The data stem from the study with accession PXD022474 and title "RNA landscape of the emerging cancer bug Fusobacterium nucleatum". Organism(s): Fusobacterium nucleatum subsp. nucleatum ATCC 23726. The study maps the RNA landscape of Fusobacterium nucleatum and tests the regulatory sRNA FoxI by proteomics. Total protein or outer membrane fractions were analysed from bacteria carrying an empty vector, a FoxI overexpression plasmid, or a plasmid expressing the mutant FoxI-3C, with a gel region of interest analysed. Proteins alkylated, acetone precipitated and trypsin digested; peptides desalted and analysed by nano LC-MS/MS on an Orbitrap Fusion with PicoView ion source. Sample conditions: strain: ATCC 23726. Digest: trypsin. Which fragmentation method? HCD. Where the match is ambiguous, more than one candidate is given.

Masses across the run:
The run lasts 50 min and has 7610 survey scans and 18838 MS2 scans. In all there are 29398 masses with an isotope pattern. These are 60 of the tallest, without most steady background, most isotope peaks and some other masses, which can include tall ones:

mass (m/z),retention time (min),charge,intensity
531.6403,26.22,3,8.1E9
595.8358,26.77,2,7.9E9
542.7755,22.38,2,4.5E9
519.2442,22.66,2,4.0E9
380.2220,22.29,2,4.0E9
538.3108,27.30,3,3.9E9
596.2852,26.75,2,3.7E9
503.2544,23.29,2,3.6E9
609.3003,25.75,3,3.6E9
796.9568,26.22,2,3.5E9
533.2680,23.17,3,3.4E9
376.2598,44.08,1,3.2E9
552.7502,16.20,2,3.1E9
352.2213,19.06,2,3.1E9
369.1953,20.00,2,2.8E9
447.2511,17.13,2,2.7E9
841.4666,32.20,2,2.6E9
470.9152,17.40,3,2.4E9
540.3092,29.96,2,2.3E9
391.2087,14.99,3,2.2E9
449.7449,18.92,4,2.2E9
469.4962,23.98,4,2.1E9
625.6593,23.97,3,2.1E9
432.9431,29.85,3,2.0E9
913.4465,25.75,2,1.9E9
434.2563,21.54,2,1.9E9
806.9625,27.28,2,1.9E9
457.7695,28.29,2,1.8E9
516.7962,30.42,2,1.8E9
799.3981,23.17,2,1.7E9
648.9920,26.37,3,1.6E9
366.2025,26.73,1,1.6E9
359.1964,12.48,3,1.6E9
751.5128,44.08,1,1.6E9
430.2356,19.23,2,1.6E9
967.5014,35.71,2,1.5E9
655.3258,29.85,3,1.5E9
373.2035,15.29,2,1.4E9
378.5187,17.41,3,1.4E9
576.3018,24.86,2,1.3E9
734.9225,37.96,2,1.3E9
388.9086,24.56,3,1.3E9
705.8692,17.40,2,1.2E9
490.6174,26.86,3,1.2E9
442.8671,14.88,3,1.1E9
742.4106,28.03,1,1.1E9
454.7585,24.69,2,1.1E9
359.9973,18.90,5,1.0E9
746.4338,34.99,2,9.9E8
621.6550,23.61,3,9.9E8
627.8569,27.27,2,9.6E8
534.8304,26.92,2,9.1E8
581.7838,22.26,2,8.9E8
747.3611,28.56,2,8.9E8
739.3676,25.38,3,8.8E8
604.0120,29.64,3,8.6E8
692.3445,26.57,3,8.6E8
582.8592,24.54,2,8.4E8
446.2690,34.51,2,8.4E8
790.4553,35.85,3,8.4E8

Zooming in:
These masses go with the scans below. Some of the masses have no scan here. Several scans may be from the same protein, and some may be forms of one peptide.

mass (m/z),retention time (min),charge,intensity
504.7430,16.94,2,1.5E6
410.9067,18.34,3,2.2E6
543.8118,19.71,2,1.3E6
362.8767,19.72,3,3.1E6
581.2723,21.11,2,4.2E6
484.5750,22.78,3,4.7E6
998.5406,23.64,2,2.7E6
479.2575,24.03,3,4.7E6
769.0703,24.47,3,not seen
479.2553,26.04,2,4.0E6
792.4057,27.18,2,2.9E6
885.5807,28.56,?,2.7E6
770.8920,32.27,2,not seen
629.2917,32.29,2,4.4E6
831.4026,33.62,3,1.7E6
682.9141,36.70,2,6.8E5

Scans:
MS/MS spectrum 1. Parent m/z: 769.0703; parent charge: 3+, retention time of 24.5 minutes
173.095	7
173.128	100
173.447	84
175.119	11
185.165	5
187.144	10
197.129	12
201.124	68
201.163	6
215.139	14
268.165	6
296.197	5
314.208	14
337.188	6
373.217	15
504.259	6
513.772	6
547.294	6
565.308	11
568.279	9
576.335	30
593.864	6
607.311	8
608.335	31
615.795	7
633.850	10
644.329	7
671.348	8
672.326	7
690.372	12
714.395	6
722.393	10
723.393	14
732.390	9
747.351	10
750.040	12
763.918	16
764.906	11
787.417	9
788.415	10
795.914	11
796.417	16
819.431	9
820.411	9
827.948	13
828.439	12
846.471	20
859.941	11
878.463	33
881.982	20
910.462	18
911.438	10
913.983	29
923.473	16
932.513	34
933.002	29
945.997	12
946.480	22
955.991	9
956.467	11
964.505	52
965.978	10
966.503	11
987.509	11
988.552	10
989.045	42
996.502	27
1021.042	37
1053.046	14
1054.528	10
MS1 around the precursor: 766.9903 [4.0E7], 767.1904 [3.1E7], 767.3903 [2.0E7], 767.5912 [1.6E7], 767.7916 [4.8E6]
Identified fragments: 175.119 y1; 373.217 y3; 608.335 y10(2+); 722.393 y12(2+); 795.914 y13(2+); 859.941 y14(2+); 910.462 y15(2+); 996.502 y17(2+); 1053.046 y18(2+); 201.124 b2; 314.208 b3; 723.393 y6-NH3; 576.335 y10-CH4SO(2+); 878.463 y15-CH4SO(2+); 964.505 y17-CH4SO(2+); 987.509 y17-H2O(2+); 1021.042 y18-CH4SO(2+); 296.197 b3-H2O; 173.128 a2; 796.417 y13(2+)+i
Potential peptides:
#1 TVITATQM(ox)LDSM(ox)IKNPRPTR, probability 0.99
Protein: Pyruvate kinase (pyk, D5RFQ4)

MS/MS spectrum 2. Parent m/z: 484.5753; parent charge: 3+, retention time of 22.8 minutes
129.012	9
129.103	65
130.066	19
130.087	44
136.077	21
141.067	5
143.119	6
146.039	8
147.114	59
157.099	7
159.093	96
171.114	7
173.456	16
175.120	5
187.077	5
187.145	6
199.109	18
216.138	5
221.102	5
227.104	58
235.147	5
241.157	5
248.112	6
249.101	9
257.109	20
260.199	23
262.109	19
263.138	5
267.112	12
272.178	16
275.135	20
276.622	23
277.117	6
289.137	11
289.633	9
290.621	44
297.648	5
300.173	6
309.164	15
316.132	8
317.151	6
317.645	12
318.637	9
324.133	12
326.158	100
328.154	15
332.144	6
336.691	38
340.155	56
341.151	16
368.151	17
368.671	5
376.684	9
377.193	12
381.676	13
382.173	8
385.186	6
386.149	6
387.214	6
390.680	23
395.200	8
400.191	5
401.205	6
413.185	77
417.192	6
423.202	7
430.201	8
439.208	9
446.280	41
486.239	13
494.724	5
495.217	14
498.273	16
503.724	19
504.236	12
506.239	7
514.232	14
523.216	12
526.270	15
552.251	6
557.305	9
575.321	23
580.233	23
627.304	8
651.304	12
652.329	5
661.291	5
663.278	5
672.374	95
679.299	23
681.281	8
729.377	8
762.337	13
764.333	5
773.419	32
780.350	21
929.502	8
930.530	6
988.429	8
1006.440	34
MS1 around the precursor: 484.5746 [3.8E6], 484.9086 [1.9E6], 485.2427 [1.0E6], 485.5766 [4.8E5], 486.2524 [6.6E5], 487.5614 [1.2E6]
Identified fragments: nothing assigned
Potential peptides: not identified

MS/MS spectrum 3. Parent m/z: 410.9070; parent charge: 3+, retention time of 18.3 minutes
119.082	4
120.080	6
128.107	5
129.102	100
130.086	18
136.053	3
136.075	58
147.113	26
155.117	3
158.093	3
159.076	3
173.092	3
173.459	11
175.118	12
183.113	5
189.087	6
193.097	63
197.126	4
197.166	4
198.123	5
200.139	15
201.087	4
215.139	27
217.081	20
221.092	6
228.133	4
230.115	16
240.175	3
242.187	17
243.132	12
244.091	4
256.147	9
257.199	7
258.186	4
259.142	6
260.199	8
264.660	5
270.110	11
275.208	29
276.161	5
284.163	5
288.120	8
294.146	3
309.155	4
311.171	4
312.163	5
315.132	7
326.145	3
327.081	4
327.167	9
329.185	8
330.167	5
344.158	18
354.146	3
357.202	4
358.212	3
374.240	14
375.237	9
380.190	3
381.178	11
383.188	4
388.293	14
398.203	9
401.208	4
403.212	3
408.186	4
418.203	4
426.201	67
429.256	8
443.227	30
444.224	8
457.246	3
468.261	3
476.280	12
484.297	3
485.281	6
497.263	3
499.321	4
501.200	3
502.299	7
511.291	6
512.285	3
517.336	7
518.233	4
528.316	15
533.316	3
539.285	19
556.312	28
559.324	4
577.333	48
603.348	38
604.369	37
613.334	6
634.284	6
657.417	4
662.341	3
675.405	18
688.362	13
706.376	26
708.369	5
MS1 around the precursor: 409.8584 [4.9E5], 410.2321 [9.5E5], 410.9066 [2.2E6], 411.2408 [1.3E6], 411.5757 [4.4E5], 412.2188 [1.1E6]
Identified fragments: 147.113 y1; 275.208 y2; 388.293 y3; 517.336 y4; 604.369 y5; 675.405 y6; 200.139 b2; 329.185 b3; 443.227 b4; 556.312 b5; 129.102 y1-H2O; 130.086 y1-NH3; 257.199 y2-H2O; 499.321 y4-H2O; 183.113 b2-NH3; 311.171 b3-H2O; 426.201 b4-NH3; 539.285 b5-NH3; 528.316 a5; 270.110 internal ASE-H2O; 288.120 internal ASE; 315.132 internal AEN; 330.167 internal SEI; 401.208 internal IASE
Potential peptides:
#1 KAENIASEIKK, probability 0.99
Protein: HipA domain protein (HMPREF0397_1250, D5RDG5)

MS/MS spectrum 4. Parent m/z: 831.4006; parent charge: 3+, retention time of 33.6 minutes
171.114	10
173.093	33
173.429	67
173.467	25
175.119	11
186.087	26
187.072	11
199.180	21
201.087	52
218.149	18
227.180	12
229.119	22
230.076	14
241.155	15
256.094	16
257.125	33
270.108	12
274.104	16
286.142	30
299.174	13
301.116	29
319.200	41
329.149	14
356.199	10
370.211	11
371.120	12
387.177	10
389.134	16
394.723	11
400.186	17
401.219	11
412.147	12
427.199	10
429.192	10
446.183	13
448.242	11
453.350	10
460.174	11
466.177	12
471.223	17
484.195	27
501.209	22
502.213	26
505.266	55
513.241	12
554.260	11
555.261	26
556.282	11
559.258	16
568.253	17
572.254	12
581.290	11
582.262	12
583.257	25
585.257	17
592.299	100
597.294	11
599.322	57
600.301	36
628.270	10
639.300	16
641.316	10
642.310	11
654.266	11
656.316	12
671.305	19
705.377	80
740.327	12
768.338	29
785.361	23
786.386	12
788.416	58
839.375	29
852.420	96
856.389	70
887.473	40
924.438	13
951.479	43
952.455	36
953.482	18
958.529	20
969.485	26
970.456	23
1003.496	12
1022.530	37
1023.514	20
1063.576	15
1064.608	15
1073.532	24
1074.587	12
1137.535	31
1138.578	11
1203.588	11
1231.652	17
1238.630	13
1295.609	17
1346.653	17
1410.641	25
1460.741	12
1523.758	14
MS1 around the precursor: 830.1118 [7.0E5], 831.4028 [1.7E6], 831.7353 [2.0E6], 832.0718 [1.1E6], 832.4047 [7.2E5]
Identified fragments: 218.149 y2; 319.200 y3; 448.242 y4; 505.266 y5; 592.299 y6; 705.377 y7; 852.420 y8; 951.479 y9; 1022.530 y10; 1137.535 y11; 1295.609 y13; 1410.641 y14; 201.087 b2; 671.305 b7; 856.389 b9; 788.416 y8-CH4SO; 958.529 y10-CH4SO; 639.300 y13-H2O(2+); 1346.653 y14-CH4SO; 582.262 b6-H2O; 654.266 b7-NH3; 952.455 b10-NH3; 173.093 a2; 256.094 internal DGT-H2O; 257.125 internal ANA; 274.104 internal DGT; 286.142 internal DVA; 299.174 internal NAI; 301.116 internal AND; 329.149 internal NDV; 370.211 internal ANAI; 389.134 internal DGTD; 400.186 internal ANDV
Potential peptides:
#1 AEANDVANAILDGTDAVM(ox)LSGETAK, probability 0.50
#2 AEANDVANAIIDGTDAVM(ox)LSGETAK, probability 0.50
Protein: Pyruvate kinase (pyk, D5RFQ4)

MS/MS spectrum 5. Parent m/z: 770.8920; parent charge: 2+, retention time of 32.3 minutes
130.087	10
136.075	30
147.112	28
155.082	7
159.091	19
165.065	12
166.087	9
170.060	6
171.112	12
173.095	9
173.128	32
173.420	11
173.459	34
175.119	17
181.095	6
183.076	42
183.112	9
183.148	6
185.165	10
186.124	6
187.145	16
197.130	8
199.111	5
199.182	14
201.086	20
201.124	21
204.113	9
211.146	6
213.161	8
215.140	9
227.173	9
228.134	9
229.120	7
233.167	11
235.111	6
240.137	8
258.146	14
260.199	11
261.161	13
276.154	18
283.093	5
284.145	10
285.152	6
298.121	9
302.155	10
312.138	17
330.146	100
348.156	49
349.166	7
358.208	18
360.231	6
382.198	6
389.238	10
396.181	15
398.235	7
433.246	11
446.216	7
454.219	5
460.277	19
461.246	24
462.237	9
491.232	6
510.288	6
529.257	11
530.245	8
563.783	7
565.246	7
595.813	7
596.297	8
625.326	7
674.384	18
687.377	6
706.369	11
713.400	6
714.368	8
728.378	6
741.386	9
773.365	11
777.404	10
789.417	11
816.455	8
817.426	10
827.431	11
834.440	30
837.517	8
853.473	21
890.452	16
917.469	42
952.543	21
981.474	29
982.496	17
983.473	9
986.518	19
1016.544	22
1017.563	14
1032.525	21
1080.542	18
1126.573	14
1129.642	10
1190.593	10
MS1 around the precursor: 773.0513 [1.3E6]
Identified fragments: nothing assigned
Potential peptides: unidentified

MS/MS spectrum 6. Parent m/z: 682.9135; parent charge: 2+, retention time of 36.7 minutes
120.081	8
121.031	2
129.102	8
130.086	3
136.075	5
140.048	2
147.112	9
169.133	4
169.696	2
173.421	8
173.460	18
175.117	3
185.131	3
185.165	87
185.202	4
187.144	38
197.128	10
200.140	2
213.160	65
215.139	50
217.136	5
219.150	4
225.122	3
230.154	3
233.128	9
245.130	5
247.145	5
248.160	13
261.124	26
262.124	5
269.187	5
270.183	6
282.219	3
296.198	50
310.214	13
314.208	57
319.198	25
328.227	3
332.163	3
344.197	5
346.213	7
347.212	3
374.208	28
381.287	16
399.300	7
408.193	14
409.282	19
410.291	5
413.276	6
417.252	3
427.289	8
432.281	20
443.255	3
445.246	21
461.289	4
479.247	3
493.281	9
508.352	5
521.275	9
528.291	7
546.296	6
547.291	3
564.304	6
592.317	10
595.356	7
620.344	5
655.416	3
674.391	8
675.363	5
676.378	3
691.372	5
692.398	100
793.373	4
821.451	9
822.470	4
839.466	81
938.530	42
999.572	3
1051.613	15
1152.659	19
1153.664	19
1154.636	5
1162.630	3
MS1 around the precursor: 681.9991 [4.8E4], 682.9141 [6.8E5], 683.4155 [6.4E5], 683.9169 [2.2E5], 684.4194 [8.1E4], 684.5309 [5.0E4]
Identified fragments: 147.112 y1; 248.160 y2; 319.198 y3; 432.281 y4; 692.398 y6; 839.466 y7; 938.530 y8; 1051.613 y9; 1152.659 y10; 213.160 b2; 314.208 b3; 427.289 b4; 129.102 y1-H2O; 130.086 y1-NH3; 675.363 y6-NH3; 821.451 y7-H2O; 296.198 b3-H2O; 409.282 b4-H2O; 508.352 b5-H2O; 655.416 b6-H2O; 185.165 a2; 399.300 a4; 674.391 precursor-NH3(2+); 187.144 internal LT-CO; 197.128 internal LT-H2O; 215.139 internal LT; 217.136 internal FP-CO; 219.150 internal VF-CO; 233.128 internal PY-CO; 245.130 internal FP; 247.145 internal VF; 261.124 internal PY; 344.197 internal VFP; 374.208 internal PYI; 408.193 internal FPY; 445.246 internal PYIA; 521.275 internal FPYI; 546.296 internal PYIAT; 120.081 F immonium; 136.075 Y immonium; 1153.664 y10+i
Potential peptides:
#1 VLTLVFPYIATK, probability 0.99
Protein: Nickel ABC transporter, periplasmic nickel-binding protein (nikA, D5RAX1)

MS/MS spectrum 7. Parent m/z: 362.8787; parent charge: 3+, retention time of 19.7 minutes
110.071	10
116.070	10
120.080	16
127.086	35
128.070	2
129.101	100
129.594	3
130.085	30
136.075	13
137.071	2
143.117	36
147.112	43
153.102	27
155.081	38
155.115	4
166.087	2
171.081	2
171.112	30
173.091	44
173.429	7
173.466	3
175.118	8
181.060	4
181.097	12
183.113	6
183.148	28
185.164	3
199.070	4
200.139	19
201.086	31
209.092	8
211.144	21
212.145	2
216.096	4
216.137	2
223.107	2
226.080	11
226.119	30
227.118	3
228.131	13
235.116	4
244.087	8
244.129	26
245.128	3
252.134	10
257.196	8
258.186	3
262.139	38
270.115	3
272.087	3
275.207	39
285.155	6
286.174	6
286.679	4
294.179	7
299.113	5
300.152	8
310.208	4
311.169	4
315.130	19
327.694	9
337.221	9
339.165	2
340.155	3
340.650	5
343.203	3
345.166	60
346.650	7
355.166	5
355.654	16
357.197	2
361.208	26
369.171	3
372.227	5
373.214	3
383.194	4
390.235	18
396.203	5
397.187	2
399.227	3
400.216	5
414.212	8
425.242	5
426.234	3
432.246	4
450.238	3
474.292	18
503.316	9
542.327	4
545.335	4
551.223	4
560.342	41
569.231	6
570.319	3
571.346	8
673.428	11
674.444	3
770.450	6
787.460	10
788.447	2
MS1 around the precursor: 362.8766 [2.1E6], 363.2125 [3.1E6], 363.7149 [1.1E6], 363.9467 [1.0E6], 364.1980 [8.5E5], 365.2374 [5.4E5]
Identified fragments: 147.112 y1; 275.207 y2; 390.235 y3; 503.316 y4; 560.342 y5; 673.428 y6; 337.221 y6(2+); 787.460 y7; 171.112 b2; 300.152 b3; 129.101 y1-H2O; 130.085 y1-NH3; 257.196 y2-H2O; 258.186 y2-NH3; 129.594 y2-NH3(2+); 372.227 y3-H2O; 373.214 y3-NH3; 542.327 y5-H2O; 770.450 y7-NH3; 450.238 y8-NH3(2+); 153.102 b2-H2O; 143.117 a2; 357.197 precursor-NH3(3+); 285.155 internal NIG; 315.130 internal AEN
Potential peptides:
#1 VAENIGLDKK, probability 0.99
Protein: HipA domain protein (HMPREF0397_1250, D5RDG5)

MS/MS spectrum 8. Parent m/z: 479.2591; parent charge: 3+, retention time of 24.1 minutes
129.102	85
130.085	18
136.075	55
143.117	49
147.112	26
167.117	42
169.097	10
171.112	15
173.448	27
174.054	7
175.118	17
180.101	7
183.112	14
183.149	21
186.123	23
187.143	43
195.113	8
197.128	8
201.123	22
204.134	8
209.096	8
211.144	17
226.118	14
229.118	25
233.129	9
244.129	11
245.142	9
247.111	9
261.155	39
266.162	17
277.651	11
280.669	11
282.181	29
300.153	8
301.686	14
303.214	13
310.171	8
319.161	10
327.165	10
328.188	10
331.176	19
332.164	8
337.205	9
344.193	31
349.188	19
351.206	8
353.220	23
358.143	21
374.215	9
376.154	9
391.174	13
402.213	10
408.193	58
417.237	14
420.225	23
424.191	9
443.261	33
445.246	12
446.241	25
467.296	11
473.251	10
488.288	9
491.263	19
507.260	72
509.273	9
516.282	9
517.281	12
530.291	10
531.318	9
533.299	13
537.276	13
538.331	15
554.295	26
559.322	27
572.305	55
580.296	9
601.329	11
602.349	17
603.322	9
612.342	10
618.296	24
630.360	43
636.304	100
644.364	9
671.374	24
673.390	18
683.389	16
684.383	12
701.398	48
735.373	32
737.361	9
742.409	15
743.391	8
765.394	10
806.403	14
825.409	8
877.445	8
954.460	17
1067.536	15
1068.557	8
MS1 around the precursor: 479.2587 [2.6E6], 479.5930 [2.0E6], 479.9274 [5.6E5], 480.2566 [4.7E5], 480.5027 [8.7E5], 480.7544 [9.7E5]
Identified fragments: 147.112 y1; 261.155 y2; 408.193 y3; 507.260 y4; 636.304 y5; 735.373 y6; 806.403 y7; 877.445 y8; 186.123 b2; 349.188 b3; 446.241 b4; 559.322 b5; 630.360 b6; 701.398 b7; 351.206 b7(2+); 129.102 y1-H2O; 130.085 y1-NH3; 244.129 y2-NH3; 344.193 y3-CH4SO; 443.261 y4-CH4SO; 572.305 y5-CH4SO; 618.296 y5-H2O; 671.374 y6-CH4SO; 742.409 y7-CH4SO; 169.097 b2-NH3; 331.176 b3-H2O; 332.164 b3-NH3; 612.342 b6-H2O; 683.389 b7-H2O; 684.383 b7-NH3; 473.251 precursor-H2O(3+); 282.181 internal PLA; 328.188 internal VEV; 353.220 internal PLAA; 358.143 internal EVM(ox)-H2O; 376.154 internal EVM(ox); 445.246 internal YPLA; 136.075 Y immonium
Potential peptides:
#1 GKYPLAAVEVM(ox)NK, probability 0.99
Protein: Pyruvate kinase (pyk, D5RFQ4)

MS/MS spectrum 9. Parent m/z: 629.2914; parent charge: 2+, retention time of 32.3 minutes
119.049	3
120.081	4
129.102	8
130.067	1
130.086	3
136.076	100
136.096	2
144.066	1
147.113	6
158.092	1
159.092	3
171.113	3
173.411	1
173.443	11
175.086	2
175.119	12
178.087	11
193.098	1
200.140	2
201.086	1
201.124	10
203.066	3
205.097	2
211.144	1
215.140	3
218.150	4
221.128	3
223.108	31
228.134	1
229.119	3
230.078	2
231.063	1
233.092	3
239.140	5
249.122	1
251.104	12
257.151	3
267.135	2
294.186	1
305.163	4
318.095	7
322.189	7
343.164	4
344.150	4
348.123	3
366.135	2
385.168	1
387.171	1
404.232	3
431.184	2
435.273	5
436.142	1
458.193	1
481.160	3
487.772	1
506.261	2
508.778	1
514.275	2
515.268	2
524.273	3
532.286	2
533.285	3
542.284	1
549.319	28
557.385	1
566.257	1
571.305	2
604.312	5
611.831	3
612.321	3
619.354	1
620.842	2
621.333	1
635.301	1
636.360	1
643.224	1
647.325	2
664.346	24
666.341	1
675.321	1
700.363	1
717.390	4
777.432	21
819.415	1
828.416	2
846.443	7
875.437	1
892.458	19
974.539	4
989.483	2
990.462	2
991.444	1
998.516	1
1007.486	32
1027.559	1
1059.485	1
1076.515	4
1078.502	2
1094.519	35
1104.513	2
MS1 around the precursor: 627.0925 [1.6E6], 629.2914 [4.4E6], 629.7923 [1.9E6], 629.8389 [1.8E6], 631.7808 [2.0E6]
Identified fragments: 175.119 y1; 322.189 y2; 435.273 y3; 549.319 y4; 664.346 y5; 777.432 y6; 892.458 y7; 1007.486 y8; 1094.519 y9; 251.104 b2; 366.135 b3; 481.160 b4; 158.092 y1-NH3; 305.163 y2-NH3; 532.286 y4-NH3; 647.325 y5-NH3; 875.437 y7-NH3; 989.483 y8-H2O; 990.462 y8-NH3; 1076.515 y9-H2O; 233.092 b2-H2O; 348.123 b3-H2O; 223.108 a2; 200.140 internal NL-CO; 201.124 internal DL-CO; 203.066 internal SD; 228.134 internal NL; 229.119 internal DL; 230.078 internal DN; 231.063 internal DD; 318.095 internal SDD; 343.164 internal LDN; 344.150 internal DDL; 458.193 internal DLDN; 120.081 F immonium; 136.076 Y immonium
Potential peptides:
#1 YSDDLDNLFR, probability 0.99
Protein: HipA domain protein (HMPREF0397_1250, D5RDG5)

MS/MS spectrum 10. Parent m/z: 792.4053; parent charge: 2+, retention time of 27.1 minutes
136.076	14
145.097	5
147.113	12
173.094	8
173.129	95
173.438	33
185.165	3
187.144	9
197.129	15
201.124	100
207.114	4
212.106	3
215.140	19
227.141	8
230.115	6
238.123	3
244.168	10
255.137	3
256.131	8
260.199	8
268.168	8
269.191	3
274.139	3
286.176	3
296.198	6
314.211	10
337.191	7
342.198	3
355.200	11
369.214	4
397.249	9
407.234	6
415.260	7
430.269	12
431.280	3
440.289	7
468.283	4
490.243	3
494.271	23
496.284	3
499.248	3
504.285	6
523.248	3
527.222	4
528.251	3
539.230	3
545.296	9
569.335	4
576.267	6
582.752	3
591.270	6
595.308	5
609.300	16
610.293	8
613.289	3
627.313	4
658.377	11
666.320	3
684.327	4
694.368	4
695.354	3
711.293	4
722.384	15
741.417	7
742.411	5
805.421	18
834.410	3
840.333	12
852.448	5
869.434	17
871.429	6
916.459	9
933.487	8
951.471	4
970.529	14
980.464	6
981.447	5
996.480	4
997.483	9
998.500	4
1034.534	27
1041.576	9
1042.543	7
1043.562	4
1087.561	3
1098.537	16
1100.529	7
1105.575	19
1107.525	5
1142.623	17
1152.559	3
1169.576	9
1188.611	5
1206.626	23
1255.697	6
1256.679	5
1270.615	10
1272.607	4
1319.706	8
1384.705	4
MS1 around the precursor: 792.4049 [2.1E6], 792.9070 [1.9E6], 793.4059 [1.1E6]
Compared with scan 1, this peptide measures about 721.39 Da lighter. The peaks in common include scan 1's b2 and b3. Moved by the same mass, divided by the ion's charge: that scan's y14(2+) to 499.248 (y8(2+) here).
Identified fragments: 147.113 y1; 260.199 y2; 407.234 y3; 494.271 y4; 609.300 y5; 722.384 y6; 869.434 y7; 997.483 y8; 499.248 y8(2+); 1098.537 y9; 1169.576 y10; 1270.615 y11; 201.124 b2; 314.211 b3; 415.260 b4; 430.269 y4-CH4SO; 545.296 y5-CH4SO; 805.421 y7-CH4SO; 933.487 y8-CH4SO; 980.464 y8-NH3; 490.243 y8-H2O(2+); 1034.534 y9-CH4SO; 1105.575 y10-CH4SO; 1152.559 y10-NH3; 576.267 y10-H2O(2+); 1206.626 y11-CH4SO; 1319.706 y12-CH4SO; 296.198 b3-H2O; 397.249 b4-H2O; 468.283 b5-H2O; 569.335 b6-H2O; 173.129 a2
Potential peptides:
#1 TVITATQM(ox)LDSM(ox)IK, probability 0.99
Protein: Pyruvate kinase (pyk, D5RFQ4)

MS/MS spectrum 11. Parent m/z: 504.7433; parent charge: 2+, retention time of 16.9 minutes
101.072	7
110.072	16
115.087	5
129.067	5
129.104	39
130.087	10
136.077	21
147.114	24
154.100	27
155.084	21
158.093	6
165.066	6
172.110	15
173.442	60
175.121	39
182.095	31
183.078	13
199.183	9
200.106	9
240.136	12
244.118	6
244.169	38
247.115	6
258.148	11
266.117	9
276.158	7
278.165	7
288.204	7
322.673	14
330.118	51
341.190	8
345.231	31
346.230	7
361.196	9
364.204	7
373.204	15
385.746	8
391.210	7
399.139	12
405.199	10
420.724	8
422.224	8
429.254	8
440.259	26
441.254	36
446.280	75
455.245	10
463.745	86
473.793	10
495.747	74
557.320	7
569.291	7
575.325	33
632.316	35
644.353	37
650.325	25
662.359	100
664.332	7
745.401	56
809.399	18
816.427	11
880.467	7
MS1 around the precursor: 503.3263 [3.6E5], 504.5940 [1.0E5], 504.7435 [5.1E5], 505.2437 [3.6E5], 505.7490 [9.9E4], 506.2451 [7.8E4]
Identified fragments: 175.121 y1; 288.204 y2; 345.231 y3; 446.280 y4; 575.325 y5; 662.359 y6; 809.399 y7; 405.199 y7(2+); 200.106 b2; 158.093 y1-NH3; 429.254 y4-NH3; 557.320 y5-H2O; 644.353 y6-H2O; 322.673 y6-H2O(2+); 745.401 y7-CH4SO; 373.204 y7-CH4SO(2+); 182.095 b2-H2O; 183.078 b2-NH3; 330.118 b3-NH3; 101.072 a1; 172.110 a2; 495.747 precursor-H2O(2+)
Potential peptides:
#1 QAM(ox)SETGIR, probability 0.99
Protein: Pyruvate kinase (pyk, D5RFQ4)

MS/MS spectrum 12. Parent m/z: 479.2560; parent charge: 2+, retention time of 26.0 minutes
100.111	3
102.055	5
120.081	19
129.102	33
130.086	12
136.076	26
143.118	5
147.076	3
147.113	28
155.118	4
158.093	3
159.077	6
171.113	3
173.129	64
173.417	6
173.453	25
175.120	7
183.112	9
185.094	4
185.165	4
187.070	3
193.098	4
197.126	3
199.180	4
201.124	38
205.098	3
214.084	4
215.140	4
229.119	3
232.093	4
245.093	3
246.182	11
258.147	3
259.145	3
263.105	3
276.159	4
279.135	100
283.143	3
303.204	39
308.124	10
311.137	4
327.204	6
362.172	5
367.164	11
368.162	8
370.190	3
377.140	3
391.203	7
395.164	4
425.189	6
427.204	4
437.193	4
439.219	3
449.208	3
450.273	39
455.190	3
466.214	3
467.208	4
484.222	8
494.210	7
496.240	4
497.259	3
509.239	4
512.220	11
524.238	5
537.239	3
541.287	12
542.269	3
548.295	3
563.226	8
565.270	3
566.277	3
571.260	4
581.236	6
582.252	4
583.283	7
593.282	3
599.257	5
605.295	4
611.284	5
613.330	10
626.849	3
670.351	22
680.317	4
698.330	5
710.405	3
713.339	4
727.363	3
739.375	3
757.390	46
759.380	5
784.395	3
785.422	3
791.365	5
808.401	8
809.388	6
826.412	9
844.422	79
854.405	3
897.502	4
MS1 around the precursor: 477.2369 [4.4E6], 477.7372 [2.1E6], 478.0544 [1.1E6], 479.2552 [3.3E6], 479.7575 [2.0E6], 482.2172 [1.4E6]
Identified fragments: 147.113 y1; 246.182 y2; 303.204 y3; 450.273 y4; 613.330 y5; 670.351 y6; 757.390 y7; 844.422 y8; 201.124 b2; 129.102 y1-H2O; 130.086 y1-NH3; 739.375 y7-H2O; 370.190 y7-H2O(2+); 826.412 y8-H2O; 183.112 b2-H2O; 173.129 a2; 205.098 internal FG; 214.084 internal SSG-H2O; 232.093 internal SSG; 283.143 internal YF-CO; 308.124 internal SGY; 311.137 internal YF; 368.162 internal GYF; 455.190 internal SGYF; 120.081 F immonium; 136.076 Y immonium
Potential peptides:
#1 ISSGYFGVK, probability 0.99
Protein: HipA domain protein (HMPREF0397_1250, D5RDG5)

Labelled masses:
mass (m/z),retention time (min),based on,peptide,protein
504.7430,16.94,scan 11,QAM(ox)SETGIR,pyk
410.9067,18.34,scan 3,KAENIASEIKK,HipA domain protein (D5RDG5)
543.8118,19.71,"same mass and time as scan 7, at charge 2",VAENIGLDKK,HipA domain protein (D5RDG5)
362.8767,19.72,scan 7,VAENIGLDKK,HipA domain protein (D5RDG5)
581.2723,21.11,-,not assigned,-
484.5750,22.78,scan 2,not assigned,-
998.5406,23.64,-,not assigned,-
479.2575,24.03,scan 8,GKYPLAAVEVM(ox)NK,pyk
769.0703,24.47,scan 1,TVITATQM(ox)LDSM(ox)IKNPRPTR,pyk
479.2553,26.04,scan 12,ISSGYFGVK,HipA domain protein (D5RDG5)
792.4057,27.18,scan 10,TVITATQM(ox)LDSM(ox)IK,pyk
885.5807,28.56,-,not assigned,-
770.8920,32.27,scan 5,not assigned,-
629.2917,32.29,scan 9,YSDDLDNLFR,HipA domain protein (D5RDG5)
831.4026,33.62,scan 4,AEANDVANAILDGTDAVM(ox)LSGETAK (I or L uncertain),pyk
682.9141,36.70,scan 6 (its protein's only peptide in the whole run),VLTLVFPYIATK,nikA (rests on one peptide)

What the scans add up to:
- Scans 1, 4, 8, 10 and 11: 5 peptides of Pyruvate kinase (pyk, D5RFQ4). These scans cover residues 55-63 and 276-333 of its 475 residues.
- Scans 3, 7, 9 and 12: 4 peptides of HipA domain protein (HMPREF0397_1250, D5RDG5). These scans cover residues 145-154, 216-224 and 347-367 of its 381 residues.